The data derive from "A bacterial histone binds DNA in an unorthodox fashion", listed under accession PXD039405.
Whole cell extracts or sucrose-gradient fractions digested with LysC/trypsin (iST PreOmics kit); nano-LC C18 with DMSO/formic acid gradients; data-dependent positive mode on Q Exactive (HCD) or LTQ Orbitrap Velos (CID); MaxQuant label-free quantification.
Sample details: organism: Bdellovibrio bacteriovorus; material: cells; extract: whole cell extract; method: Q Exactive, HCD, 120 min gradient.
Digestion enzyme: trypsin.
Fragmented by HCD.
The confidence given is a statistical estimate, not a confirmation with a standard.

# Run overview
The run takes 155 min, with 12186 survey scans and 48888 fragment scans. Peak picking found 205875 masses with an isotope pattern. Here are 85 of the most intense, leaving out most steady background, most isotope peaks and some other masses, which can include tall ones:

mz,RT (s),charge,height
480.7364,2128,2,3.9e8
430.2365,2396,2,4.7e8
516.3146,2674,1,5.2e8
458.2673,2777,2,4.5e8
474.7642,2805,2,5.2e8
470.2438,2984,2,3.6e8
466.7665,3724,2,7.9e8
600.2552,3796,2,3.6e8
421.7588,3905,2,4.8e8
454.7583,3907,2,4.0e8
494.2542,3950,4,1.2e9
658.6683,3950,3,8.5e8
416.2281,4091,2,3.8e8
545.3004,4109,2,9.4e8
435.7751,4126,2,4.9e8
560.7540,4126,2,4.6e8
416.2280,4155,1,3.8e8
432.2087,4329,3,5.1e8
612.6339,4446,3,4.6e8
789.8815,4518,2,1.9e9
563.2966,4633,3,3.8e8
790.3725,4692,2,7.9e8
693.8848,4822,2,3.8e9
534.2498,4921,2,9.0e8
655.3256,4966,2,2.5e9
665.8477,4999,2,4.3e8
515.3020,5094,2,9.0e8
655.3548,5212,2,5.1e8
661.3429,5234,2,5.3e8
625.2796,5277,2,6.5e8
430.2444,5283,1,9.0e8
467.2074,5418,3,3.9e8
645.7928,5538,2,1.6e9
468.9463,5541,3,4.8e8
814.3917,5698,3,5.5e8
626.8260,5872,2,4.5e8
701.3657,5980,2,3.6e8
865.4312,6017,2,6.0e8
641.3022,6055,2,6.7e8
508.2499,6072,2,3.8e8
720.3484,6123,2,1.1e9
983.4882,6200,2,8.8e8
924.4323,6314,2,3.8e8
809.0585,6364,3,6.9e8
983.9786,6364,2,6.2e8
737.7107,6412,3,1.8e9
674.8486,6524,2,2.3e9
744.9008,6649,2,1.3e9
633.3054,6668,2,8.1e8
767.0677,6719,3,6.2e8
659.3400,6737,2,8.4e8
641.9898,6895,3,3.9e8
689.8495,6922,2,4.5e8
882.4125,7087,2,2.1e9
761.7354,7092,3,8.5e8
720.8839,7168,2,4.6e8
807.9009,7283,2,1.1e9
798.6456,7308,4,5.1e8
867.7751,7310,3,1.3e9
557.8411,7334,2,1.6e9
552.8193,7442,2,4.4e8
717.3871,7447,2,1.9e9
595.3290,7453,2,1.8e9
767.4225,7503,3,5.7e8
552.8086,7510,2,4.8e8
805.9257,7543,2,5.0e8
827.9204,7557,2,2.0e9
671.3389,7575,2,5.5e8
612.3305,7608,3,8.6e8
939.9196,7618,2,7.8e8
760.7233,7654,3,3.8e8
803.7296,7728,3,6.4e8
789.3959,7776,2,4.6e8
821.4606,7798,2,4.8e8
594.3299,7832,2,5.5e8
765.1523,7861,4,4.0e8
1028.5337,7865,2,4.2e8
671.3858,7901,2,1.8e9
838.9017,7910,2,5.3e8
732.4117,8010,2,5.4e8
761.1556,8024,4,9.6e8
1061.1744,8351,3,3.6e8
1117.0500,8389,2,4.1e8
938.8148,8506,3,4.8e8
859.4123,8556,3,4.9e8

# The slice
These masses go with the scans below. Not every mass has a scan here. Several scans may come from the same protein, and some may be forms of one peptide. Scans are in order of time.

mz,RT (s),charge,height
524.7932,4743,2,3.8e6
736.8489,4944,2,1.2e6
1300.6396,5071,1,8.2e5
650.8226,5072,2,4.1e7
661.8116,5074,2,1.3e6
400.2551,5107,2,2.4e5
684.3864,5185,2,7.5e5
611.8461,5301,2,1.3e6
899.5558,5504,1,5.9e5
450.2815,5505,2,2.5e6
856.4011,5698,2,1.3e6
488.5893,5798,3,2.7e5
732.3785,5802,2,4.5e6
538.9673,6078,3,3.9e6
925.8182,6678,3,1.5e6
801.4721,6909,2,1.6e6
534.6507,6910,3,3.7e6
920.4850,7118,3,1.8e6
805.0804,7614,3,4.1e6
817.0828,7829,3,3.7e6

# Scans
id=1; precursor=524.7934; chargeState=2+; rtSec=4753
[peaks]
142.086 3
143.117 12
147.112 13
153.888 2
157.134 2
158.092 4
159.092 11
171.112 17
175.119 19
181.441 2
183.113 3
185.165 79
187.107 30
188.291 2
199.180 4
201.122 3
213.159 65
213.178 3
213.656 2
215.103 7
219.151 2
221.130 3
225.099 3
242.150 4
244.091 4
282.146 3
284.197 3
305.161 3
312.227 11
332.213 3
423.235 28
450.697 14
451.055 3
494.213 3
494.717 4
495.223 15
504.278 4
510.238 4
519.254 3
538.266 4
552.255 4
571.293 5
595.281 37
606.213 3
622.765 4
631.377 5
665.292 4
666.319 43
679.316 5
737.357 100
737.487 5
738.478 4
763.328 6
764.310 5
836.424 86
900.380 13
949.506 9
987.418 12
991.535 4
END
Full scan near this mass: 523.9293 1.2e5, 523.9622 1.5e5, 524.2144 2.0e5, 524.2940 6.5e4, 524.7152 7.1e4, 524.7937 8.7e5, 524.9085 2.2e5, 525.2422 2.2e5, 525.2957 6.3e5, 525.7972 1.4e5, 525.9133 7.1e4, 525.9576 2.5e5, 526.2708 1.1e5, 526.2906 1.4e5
Explained peaks: {"y7": 737.357, "y8": 836.424, "a2": 185.165, "b2": 213.159, "y6": 666.319, "y5": 595.281, "y3": 423.235, "y1": 175.119, "int VA": 171.112, "int VA-CO": 143.117, "b3": 312.227, "y9": 949.506, "int AGD": 244.091, "y1-NH3": 158.092, "int VAA": 242.150, "y4": 538.266, "int LVA": 284.197, "y2-NH3": 305.161}
Candidates:
1. VLVAAGDTFR - secure, 99%

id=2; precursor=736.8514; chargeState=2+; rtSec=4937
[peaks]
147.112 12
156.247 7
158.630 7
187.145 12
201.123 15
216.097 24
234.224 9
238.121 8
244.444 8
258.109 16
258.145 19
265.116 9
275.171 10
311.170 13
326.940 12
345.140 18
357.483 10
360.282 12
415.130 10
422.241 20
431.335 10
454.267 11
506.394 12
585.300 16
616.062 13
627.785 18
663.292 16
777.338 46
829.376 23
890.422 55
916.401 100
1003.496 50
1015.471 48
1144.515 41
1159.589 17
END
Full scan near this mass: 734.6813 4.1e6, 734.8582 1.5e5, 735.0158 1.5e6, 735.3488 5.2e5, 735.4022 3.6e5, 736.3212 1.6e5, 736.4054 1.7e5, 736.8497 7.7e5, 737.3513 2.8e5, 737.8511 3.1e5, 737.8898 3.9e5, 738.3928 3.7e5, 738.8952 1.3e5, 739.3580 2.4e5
Explained peaks: {"y7": 916.401, "y8": 1015.471, "y9": 1144.515, "int SQ": 216.097, "y6": 829.376, "y3": 422.241, "y2-NH3": 258.145, "y10-H2O++": 627.785, "int SQE": 345.140, "y4": 585.300, "int QE": 258.109, "b2": 201.123, "b3-H2O": 311.170, "y1": 147.112, "y2": 275.171}
Candidates:
1. LSQEVSEDYFQK - secure, 99%

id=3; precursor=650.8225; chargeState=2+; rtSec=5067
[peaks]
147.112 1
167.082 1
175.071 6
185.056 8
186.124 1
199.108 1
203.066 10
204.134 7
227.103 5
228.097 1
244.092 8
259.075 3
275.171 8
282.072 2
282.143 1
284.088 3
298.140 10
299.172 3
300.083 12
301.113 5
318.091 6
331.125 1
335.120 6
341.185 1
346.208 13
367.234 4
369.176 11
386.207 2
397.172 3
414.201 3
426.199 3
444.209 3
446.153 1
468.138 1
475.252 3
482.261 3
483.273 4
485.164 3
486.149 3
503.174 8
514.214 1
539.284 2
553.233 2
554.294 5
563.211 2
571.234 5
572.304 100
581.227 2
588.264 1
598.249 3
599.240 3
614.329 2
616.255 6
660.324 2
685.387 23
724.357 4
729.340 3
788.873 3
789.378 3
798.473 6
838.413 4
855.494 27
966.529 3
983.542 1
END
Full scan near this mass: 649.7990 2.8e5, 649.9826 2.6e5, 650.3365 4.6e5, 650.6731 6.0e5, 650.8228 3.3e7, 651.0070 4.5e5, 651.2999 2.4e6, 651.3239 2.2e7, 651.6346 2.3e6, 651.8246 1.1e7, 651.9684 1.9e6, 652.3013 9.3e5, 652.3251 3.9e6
Explained peaks: {"y6": 572.304, "y9": 855.494, "y7": 685.387, "y4": 346.208, "b3-H2O": 300.083, "int PEAA": 369.176, "b2": 203.066, "int PEA": 298.140, "y3": 275.171, "b5": 503.174, "int DQ": 244.092, "b2-H2O": 185.056, "y2": 204.134, "a2": 175.071, "y8": 798.473, "b6": 616.255, "b3": 318.091, "y6-H2O": 554.294, "int PE": 227.103, "int DQG": 301.113, "y10-H2O++": 483.273, "b5-NH3": 486.149, "b5-H2O": 485.164, "y5": 475.252, "b6-H2O": 598.249, "int PEAAG": 426.199, "y10-NH3": 966.529, "int QGL": 299.172, "b7": 729.340, "int DQGL": 414.201, "y1": 147.112, "int SDQ": 331.125, "a6": 588.264, "int PE-CO": 199.108, "y10": 983.542, "y2-H2O": 186.124, "b4": 446.153}
Candidates:
1. DSDQGLIPEAAGK - secure, 99%

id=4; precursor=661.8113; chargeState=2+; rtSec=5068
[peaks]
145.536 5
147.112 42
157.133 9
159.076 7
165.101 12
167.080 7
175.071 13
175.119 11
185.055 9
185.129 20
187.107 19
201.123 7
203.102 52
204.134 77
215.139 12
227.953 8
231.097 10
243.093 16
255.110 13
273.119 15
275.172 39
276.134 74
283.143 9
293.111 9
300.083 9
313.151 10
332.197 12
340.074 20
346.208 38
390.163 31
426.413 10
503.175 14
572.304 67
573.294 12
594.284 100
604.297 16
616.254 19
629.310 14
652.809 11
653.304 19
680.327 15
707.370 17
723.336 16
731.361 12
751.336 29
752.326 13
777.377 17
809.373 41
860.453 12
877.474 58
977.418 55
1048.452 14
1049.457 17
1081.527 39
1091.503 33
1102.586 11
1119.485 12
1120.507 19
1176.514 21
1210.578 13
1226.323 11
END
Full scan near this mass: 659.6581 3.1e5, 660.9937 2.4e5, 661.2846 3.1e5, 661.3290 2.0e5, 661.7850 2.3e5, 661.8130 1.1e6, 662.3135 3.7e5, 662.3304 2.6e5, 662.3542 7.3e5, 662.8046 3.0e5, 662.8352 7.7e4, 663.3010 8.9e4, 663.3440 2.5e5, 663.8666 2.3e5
Against scan 3, this peptide measures about 21.98 Da heavier. Shared peaks include that scan's b5, b6, y1, y2, y3 and y4. Moved by the same mass: that scan's y6 to 594.284, y7 to 707.370, y9 to 877.474.
Explained peaks: {"y6": 594.284, "y2": 204.134, "y9": 877.474, "b9": 977.418, "y1": 147.112, "b8-NH3": 809.373, "y3": 275.172, "y4": 346.208, "a11": 1091.503, "b12": 1176.514, "precursor-NH3++": 653.304, "y2-NH3": 187.107, "b6": 616.254, "y7": 707.370, "b10 iso1": 1049.457, "y12++": 604.297, "b5": 503.175, "b10": 1048.452, "a2": 175.071, "y9-NH3": 860.453, "b11": 1119.485, "precursor-H2O++": 652.809, "b2-H2O": 185.055, "b3-H2O": 300.083}
Candidates:
1. DSDQGLIPEAAGK with a sodium ion in place of a proton (+21.982 Da) (unlocalised) - probable, 90%

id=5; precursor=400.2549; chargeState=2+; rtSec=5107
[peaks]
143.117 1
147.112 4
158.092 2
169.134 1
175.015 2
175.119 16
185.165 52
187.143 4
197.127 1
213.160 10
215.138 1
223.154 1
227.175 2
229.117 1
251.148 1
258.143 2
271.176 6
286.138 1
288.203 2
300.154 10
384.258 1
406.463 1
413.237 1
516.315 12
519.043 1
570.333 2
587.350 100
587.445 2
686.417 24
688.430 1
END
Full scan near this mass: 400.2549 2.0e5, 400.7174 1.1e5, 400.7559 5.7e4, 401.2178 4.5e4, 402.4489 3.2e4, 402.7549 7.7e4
Explained peaks: {"y5": 587.350, "a2": 185.165, "y6": 686.417, "y1": 175.119, "y4": 516.315, "b2": 213.160, "int ADL": 300.154, "y2-NH3": 271.176, "y2": 288.203, "int LI": 227.175, "y1-NH3": 158.092, "int DL": 229.117, "int VAD": 286.138, "int ADLI": 413.237, "y3-NH3": 384.258}
Candidates:
1. LVADLIR - uncertain, 45%
2. IVAEVLR - uncertain, 40%
3. something else - outside chance, 15%
Different peptides fit this precursor.

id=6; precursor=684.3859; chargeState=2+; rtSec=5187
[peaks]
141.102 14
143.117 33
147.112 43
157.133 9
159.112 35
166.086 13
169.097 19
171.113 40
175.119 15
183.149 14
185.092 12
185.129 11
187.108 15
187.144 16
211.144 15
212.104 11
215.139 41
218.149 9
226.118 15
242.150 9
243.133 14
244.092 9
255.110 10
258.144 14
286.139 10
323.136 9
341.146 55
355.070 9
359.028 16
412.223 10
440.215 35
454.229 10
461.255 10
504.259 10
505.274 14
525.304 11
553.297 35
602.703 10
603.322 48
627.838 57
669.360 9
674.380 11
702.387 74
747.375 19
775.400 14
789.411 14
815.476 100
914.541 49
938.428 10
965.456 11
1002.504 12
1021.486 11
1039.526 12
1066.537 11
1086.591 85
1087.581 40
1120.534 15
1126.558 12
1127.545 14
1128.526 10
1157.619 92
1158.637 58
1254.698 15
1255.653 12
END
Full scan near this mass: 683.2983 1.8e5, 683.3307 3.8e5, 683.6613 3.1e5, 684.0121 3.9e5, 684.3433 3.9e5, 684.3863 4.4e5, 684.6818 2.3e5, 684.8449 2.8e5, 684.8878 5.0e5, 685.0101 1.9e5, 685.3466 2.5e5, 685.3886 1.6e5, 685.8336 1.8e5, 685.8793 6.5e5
Explained peaks: {"y7": 815.476, "y11": 1157.619, "y10": 1086.591, "y6": 702.387, "y12++": 627.838, "int PAGD": 341.146, "y8": 914.541, "y5": 603.322, "int PAGDV": 440.215, "b6": 553.297, "int PA": 169.097, "b2": 211.144, "y1": 175.119, "int PAG": 226.118, "int PA-CO": 141.102, "a2": 183.149, "a6": 525.304, "y4": 504.259, "b5": 454.229, "int AGD": 244.092}
Candidates:
1. IPAGDVLVVNNTR - secure, 99%

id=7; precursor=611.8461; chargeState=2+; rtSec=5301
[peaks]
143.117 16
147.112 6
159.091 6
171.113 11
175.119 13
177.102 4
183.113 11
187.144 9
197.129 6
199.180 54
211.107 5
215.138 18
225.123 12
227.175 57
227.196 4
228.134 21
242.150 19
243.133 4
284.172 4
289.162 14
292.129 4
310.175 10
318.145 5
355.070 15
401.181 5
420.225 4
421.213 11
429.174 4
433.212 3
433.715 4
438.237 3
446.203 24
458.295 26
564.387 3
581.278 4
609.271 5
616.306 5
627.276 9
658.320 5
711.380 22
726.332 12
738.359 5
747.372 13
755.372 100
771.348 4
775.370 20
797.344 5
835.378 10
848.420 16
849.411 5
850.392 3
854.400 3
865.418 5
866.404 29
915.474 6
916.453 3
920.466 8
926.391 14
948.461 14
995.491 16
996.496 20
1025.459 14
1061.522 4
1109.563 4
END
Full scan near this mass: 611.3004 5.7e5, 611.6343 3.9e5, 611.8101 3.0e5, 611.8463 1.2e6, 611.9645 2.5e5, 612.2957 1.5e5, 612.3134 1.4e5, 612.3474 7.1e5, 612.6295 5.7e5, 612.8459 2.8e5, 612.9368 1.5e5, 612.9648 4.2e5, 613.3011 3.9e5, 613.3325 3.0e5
Explained peaks: {"y6": 755.372, "b2": 227.175, "a2": 199.180, "y7-NH3": 866.404, "int QPGY": 446.203, "y3-NH3": 421.213, "y2": 310.175, "y1": 147.112, "int PGY": 318.145, "y5": 658.320, "y3-H2O": 420.225, "y3": 438.237}
Candidates:
1. LLIQPGYQYK - secure, 99%

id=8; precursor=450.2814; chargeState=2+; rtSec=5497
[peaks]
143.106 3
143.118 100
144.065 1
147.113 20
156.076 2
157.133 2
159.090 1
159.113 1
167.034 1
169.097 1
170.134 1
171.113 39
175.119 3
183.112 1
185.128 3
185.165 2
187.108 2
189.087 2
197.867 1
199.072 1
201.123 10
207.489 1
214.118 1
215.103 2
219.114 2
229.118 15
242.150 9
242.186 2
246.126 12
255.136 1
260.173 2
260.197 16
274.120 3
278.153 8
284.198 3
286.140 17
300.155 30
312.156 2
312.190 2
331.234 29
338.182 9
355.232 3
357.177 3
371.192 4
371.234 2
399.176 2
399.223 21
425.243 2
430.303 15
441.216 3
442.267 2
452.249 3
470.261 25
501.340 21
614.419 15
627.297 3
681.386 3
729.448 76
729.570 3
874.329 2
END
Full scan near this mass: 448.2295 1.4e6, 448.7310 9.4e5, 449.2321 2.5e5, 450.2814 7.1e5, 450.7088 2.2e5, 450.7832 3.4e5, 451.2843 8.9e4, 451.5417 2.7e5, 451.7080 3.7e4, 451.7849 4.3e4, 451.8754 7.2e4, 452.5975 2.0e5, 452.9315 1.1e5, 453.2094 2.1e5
Explained peaks: {"a2": 143.118, "y7": 729.448, "b2": 171.113, "int DLA": 300.155, "y3": 331.234, "b5": 470.261, "y5": 501.340, "b4": 399.223, "y1": 147.113, "b3": 286.140, "y2": 260.197, "int DL": 229.118, "y4": 430.303, "y6": 614.419, "int DL-CO": 201.123, "int AVA": 242.150, "int LAVA": 355.232, "int LAV": 284.198, "b5-H2O": 452.249, "int LA": 185.128, "int VD": 215.103, "a5": 442.267, "y2-H2O": 242.186, "int LA-CO": 157.133, "int VD-CO": 187.108}
Candidates:
1. AVDLAVALK - secure, 99%

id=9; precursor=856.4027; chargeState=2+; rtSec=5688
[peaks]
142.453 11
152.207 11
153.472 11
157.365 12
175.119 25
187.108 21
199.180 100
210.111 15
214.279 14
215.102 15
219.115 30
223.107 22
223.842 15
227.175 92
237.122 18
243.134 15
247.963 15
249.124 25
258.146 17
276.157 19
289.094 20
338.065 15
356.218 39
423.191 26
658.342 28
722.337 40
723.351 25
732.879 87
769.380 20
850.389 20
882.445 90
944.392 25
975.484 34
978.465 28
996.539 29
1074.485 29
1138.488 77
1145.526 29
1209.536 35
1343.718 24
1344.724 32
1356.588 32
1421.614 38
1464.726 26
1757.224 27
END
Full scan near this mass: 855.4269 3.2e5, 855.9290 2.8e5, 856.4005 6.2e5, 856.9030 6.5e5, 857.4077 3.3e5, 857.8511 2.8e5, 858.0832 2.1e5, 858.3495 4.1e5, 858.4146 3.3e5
Explained peaks: {"a2": 199.180, "b2": 227.175, "y9": 1138.488, "y6": 722.337, "b3": 356.218, "y10": 1209.536, "y11": 1356.588, "y9-CH4SO": 1074.485, "y10-CH4SO": 1145.526, "y8": 978.465, "y6-CH4SO": 658.342, "y3": 423.191, "y7": 850.389, "y2": 276.157, "y2-H2O": 258.146}
Candidates:
1. LLEFAC[Carbamidomethyl]QQGEIM[Oxidation]EK - secure, 99%

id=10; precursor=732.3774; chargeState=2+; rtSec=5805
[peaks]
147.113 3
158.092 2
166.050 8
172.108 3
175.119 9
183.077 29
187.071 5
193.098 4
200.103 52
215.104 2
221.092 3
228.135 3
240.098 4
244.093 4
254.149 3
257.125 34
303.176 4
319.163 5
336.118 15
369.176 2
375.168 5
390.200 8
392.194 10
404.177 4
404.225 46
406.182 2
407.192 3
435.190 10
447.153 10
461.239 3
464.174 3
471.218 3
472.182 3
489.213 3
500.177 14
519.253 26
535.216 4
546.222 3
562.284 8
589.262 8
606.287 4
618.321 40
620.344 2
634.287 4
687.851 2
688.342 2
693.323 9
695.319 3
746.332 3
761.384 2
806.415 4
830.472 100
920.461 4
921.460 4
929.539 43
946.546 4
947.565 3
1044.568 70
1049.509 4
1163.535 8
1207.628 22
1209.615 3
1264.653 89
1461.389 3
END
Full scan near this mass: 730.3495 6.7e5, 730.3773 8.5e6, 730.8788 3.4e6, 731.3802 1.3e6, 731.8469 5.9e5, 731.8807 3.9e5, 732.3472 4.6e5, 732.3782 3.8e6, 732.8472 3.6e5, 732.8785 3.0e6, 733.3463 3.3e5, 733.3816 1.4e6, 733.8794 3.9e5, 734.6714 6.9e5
Explained peaks: {"y8": 830.472, "y12": 1264.653, "y10": 1044.568, "b2": 200.103, "y4": 404.225, "y9": 929.539, "y6": 618.321, "b3": 257.125, "b2-NH3": 183.077, "y5": 519.253, "y11": 1207.628, "int GYD": 336.118, "int GYDV": 435.190, "y1": 175.119, "int GY-CO": 193.098, "b3-NH3": 240.098, "b6": 634.287, "a6": 606.287, "b5": 535.216, "y3": 303.176, "a2": 172.108, "int GY": 221.092, "int QGYD": 464.174, "y13-NH3++": 688.342, "int DV": 215.104, "y1-NH3": 158.092, "y13-H2O++": 687.851}
Candidates:
1. AQGYDVVIVDTAGR - secure, 99%

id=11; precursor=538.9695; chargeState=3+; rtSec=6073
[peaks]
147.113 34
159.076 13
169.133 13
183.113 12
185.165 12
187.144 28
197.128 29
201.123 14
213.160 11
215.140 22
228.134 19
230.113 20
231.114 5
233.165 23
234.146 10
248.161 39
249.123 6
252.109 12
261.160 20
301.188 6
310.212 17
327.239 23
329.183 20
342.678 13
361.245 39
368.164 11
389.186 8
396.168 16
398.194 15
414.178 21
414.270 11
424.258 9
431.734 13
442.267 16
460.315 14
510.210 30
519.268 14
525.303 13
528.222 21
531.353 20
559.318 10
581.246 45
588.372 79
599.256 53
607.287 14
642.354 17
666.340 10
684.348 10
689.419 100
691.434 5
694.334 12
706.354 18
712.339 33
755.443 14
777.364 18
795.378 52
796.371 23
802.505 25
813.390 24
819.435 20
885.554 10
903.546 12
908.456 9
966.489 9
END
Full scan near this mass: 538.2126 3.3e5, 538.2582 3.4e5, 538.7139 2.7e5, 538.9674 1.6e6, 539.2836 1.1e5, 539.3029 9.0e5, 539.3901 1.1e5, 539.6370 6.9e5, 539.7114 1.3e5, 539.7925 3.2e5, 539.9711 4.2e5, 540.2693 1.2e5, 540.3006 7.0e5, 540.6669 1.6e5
Explained peaks: {"y7": 689.419, "y6": 588.372, "b5": 599.256, "b7-H2O": 795.378, "b5-H2O": 581.246, "y2": 248.161, "y3": 361.245, "y1": 147.113, "b6": 712.339, "b4-H2O": 510.210, "int LT-H2O": 197.128, "int LT-CO": 187.144, "y8": 802.505, "b7": 813.390, "b7-NH3": 796.371, "int LT": 215.140, "b3": 414.178, "b4": 528.222, "y5": 531.353, "int TGA": 230.113, "int TGAV": 329.183, "int GAV": 228.134, "b3-H2O": 396.168, "b7-H2O++": 398.194, "y4": 460.315, "int TG": 159.076, "b6-H2O": 694.334, "y9": 903.546, "int HN": 252.109, "int VL-CO": 185.165, "int VL": 213.160, "a6": 684.348, "b8-H2O": 908.456, "a2": 249.123}
Candidates:
1. EFHNALTLTGAVLTK - probable, 90%

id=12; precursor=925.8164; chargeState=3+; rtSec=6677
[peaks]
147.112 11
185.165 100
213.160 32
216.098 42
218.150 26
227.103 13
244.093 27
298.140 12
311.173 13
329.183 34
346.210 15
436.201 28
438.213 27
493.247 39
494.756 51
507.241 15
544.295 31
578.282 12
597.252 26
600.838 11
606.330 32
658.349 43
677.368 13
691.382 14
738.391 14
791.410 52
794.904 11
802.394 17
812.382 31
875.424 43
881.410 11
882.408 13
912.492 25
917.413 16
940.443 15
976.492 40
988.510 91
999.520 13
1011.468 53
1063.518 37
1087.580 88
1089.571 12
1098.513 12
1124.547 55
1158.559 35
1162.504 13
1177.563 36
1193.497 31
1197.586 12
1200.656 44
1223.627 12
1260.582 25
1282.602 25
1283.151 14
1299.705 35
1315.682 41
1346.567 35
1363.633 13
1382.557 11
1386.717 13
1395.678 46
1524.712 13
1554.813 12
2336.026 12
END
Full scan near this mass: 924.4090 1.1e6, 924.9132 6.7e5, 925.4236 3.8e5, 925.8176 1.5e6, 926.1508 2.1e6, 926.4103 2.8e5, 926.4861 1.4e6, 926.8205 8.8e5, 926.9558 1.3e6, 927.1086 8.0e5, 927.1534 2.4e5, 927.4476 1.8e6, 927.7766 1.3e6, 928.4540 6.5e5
Explained peaks: {"a2": 185.165, "b10": 1087.580, "y7": 791.410, "b11": 1200.656, "y9": 976.492, "y4": 493.247, "y10": 1063.518, "y11": 1177.563, "y3-NH3": 329.183, "y5": 606.330, "b2": 213.160, "b10++": 544.295, "y2": 218.150, "y9-CH4SO": 912.492, "y3": 346.210, "int PHETLI": 691.382, "y13": 1363.633, "y10-CH4SO": 999.520, "y6": 677.368, "int PEA": 298.140, "y1": 147.112, "b11++": 600.838}
Candidates:
1. VIPEAPHETLIVLDANSGQNALM[Oxidation]QAK - secure, 99%

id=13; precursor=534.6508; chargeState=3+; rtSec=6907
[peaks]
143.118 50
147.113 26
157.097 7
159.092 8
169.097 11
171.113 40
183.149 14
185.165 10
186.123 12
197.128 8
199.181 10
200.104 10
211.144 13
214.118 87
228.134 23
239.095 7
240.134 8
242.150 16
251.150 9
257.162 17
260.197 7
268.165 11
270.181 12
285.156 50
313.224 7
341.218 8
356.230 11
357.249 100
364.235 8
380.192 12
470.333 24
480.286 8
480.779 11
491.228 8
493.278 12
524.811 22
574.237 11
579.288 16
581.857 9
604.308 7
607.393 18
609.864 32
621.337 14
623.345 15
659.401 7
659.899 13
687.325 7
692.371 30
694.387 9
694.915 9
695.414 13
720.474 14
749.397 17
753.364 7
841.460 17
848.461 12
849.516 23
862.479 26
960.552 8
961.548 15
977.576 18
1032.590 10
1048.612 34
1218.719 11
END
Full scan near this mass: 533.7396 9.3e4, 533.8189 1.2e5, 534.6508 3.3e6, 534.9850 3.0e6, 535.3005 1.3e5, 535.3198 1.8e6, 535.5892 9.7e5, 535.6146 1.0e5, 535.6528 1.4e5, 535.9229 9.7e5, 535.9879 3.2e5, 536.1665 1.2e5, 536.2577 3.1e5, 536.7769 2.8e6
Explained peaks: {"y3": 357.249, "b3": 214.118, "int VA-CO": 143.118, "b4": 285.156, "int VA": 171.113, "y9": 1048.612, "y11++": 609.864, "y1": 147.113, "y4": 470.333, "int GVA": 228.134, "y7": 849.516, "y9++": 524.811, "y8": 977.576, "y5": 607.393, "a4": 257.162, "int GLA": 242.150, "b13++": 623.345, "y6": 720.474, "int IP-CO": 183.149, "y13++ iso1": 695.414, "int IP": 211.144, "int ELHI": 493.278, "a3": 186.123, "int VAV": 270.181, "int ELH": 380.192, "y11": 1218.719, "y8-NH3++": 480.779, "int AQ": 200.104, "y13++": 694.915, "int LH": 251.150, "int LHI": 364.235, "y8-NH3": 960.552, "y8-H2O++": 480.286, "int AVGL": 341.218, "y12++": 659.401, "int GV": 157.097, "y2": 260.197}
Candidates:
1. GGVAVGLAQELHIPIK - secure, 99%

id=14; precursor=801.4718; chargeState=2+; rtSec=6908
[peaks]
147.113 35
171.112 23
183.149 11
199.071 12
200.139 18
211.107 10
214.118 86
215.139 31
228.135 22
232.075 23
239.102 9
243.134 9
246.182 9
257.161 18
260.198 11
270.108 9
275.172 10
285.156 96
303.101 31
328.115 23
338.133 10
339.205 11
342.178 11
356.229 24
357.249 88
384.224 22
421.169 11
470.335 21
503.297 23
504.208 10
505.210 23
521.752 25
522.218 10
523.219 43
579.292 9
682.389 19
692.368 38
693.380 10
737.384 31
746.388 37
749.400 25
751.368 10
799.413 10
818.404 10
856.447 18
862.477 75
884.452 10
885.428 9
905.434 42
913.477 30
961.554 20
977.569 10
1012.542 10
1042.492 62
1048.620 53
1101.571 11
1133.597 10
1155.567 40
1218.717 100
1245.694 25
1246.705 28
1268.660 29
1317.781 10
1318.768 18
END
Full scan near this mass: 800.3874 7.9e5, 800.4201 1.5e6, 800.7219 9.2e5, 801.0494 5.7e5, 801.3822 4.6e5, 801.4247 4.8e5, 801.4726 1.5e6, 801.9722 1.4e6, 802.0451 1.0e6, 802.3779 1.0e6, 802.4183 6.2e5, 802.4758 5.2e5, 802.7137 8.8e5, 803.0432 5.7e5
Same neutral mass as scan 13, at another charge and at about the same time. Shared peaks include scan 13's b4, y1, y2, y3, y4, y8, y9 and y11.
Explained peaks: {"y11": 1218.717, "b4": 285.156, "y3": 357.249, "b3": 214.118, "y9": 1048.620, "y1": 147.113, "b13 iso1": 1246.705, "b13": 1245.694, "a5": 356.229, "int GVA": 228.135, "b5": 384.224, "y4": 470.335, "a4": 257.161, "y2": 260.198, "y12": 1317.781, "y8": 977.569}
Candidates:
1. GGVAVGLAQELHIPIK - secure, 99%

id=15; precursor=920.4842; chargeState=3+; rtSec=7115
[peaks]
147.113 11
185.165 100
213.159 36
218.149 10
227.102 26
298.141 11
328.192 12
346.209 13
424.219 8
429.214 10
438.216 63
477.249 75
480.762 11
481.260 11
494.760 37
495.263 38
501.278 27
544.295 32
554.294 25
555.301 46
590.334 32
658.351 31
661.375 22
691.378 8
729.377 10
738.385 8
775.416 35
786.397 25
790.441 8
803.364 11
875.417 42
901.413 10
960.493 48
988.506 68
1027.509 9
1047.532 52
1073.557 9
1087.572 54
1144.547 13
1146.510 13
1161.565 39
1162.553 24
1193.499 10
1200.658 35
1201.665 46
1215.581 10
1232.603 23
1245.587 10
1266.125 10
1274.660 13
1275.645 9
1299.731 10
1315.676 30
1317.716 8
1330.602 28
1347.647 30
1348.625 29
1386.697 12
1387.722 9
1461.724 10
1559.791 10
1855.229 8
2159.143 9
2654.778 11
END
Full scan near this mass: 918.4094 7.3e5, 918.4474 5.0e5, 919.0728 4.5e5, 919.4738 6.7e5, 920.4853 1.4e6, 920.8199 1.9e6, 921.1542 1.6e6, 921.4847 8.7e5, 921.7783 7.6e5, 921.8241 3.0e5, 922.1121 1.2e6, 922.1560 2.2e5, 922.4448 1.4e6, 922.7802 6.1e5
Compared with scan 12, this peptide measures about 16.00 Da lighter. Recurring here: scan 12's b2, b10, b10++, b11, y1, y2 and y3. Moved by the same mass: that scan's y4 to 477.249, y5 to 590.334, y6 to 661.375, y7 to 775.416, y9 to 960.493.
Explained peaks: {"a2": 185.165, "y4": 477.249, "b10": 1087.572, "y10": 1047.532, "y9": 960.493, "b11 iso1": 1201.665, "y11": 1161.565, "b2": 213.159, "y7": 775.416, "b11": 1200.658, "b10++": 544.295, "y5": 590.334, "y13": 1347.647, "y13-NH3": 1330.602, "int PE": 227.102, "y12": 1232.603, "y6": 661.375, "y11-NH3": 1144.547, "y3": 346.209, "y1": 147.113, "int PEA": 298.141, "y12-NH3": 1215.581, "y2": 218.149, "b12": 1299.731, "y15": 1559.791, "int PHETLI": 691.378}
Candidates:
1. VIPEAPHETLIVLDANSGQNALMQAK - secure, 99%

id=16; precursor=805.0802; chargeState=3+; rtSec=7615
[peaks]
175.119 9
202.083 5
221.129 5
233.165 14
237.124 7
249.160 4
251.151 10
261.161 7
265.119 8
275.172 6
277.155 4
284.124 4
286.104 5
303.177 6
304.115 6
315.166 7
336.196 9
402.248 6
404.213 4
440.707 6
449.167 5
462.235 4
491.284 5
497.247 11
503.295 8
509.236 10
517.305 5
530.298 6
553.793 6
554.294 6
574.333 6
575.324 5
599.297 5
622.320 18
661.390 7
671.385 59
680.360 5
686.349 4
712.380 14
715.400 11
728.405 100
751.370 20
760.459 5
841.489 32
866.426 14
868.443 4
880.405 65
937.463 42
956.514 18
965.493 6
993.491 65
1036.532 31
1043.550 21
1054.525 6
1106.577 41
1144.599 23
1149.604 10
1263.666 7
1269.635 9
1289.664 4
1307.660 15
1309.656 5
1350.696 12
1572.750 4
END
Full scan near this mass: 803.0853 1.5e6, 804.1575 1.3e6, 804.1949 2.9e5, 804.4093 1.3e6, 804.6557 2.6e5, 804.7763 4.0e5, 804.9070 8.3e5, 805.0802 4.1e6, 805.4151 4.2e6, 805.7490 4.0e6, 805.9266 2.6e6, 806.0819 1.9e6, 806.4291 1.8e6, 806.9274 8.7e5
Explained peaks: {"y7": 728.405, "b7": 880.405, "b8": 993.491, "y6": 671.385, "b9": 1106.577, "y8": 841.489, "y11": 1144.599, "y10": 1043.550, "b6": 751.370, "b5": 622.320, "y9": 956.514, "y12": 1307.660, "b8++": 497.247, "b4": 509.236, "b2": 251.151, "b10": 1269.635, "y6++": 336.196, "y1": 175.119, "int YT": 265.119, "y4": 503.295, "int YT-CO": 237.124, "y3": 402.248, "y2": 303.177, "b9++ iso1": 554.294, "b9++": 553.793, "a8": 965.493, "int TSD": 304.115, "y5": 574.333, "b7++": 440.707, "int ILYT": 491.284, "int TSD-H2O": 286.104, "int LY-CO": 249.160, "b13": 1572.750, "int LY": 277.155}
Candidates:
1. HLEEIEEILYTSDLGPATVQR - secure, 99%
Likely interfering peptide: LFSNLVADAYLEGAK (2+, m/z 805.93): b2 261.161, y3 275.172, y4 404.213, b4 462.235, y6 680.360, y8 866.426, y9 937.463, y10 1036.532, y12 1263.666, y13 1350.696

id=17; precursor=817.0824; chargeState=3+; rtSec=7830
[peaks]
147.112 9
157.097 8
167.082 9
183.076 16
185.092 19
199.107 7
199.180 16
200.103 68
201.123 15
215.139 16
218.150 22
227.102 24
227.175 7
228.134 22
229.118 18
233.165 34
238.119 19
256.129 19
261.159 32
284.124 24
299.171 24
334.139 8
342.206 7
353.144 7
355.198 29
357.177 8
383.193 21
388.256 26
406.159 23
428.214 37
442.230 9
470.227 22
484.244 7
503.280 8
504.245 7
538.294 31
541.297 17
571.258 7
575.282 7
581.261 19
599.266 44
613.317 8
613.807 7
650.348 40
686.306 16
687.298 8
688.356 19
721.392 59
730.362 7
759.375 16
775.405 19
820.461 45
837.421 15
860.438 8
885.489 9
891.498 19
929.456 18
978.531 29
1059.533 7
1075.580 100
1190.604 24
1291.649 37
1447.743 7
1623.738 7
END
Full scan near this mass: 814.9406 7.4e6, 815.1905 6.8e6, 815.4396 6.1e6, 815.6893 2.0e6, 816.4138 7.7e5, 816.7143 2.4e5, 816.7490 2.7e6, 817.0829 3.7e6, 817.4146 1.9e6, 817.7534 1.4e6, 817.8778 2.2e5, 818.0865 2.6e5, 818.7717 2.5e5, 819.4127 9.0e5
Explained peaks: {"y11": 1075.580, "b2": 200.103, "y7": 721.392, "y8": 820.461, "int PEGVTD": 599.266, "y6": 650.348, "y13": 1291.649, "b4": 428.214, "int IF-CO": 233.165, "int IF": 261.159, "y11++": 538.294, "int PSAV": 355.198, "y10": 978.531, "y4": 388.256, "int PEG": 284.124, "b3": 299.171, "int PE": 227.102, "y12": 1190.604, "int QV": 228.134, "y2": 218.150, "int PEGV": 383.193, "int PSA-H2O": 238.119, "int SP": 185.092, "b7": 775.405, "y9": 891.498, "b6": 688.356, "int PSA": 256.129, "int VE": 229.118, "b5": 541.297, "b2-NH3": 183.076, "y17++": 837.421, "y2-NH3": 201.123, "int SP-H2O": 167.082, "y1": 147.112, "int QVE": 357.177, "int AFD": 334.139, "y5": 503.280, "int GV": 157.097, "y15": 1447.743, "int PE-CO": 199.107}
Candidates:
1. AQVEIFSPEGVTDPSAVAFDAVAK with an M+1 precursor - secure, 99%

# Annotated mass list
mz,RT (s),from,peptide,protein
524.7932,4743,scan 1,VLVAAGDTFR,ftsY
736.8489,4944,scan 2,LSQEVSEDYFQK,queA
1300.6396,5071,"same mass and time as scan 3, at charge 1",DSDQGLIPEAAGK,Uncharacterized protein (Q6MK28)
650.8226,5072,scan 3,DSDQGLIPEAAGK,Uncharacterized protein (Q6MK28)
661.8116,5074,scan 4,DSDQGLIPEAAGK + a sodium ion in place of a proton (+21.982 Da) (site open),Uncharacterized protein (Q6MK28)
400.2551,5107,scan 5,LVADLIR (only a guess),-
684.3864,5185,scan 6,IPAGDVLVVNNTR,queA
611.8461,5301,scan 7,LLIQPGYQYK,queA
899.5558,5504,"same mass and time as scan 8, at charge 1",AVDLAVALK,ftsY
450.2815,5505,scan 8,AVDLAVALK,ftsY
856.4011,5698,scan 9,LLEFAC[Carbamidomethyl]QQGEIM[Oxidation]EK,Uncharacterized protein (Q6MK28)
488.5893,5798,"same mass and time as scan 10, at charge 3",AQGYDVVIVDTAGR,ftsY
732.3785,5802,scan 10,AQGYDVVIVDTAGR,ftsY
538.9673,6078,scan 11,EFHNALTLTGAVLTK,ftsY
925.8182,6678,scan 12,VIPEAPHETLIVLDANSGQNALM[Oxidation]QAK,ftsY
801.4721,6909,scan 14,GGVAVGLAQELHIPIK,ftsY
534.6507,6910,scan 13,GGVAVGLAQELHIPIK,ftsY
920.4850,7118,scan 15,VIPEAPHETLIVLDANSGQNALMQAK,ftsY
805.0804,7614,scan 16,HLEEIEEILYTSDLGPATVQR,ftsY
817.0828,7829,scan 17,AQVEIFSPEGVTDPSAVAFDAVAK with an M+1 precursor,ftsY

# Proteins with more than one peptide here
- Scans 1, 8, 10, 11, 12, 13, 14, 15, 16 and 17: 8 peptides of Signal recognition particle receptor FtsY (ftsY, Q6MNR5). These scans cover residues 96-104, 126-146, 232-241, 255-278, 281-294, 315-355 and 362-377 of its 402 residues.
- Scans 2, 6 and 7: 3 peptides of S-adenosylmethionine:tRNA ribosyltransferase-isomerase (queA, Q6MKY9). These scans cover residues 46-58, 118-129 and 274-283 of its 346 residues.
- Scans 3, 4 and 9: 2 peptides of Uncharacterized protein (Bd2586, Q6MK28). These scans cover residues 22-34 and 66-79 of its 97 residues.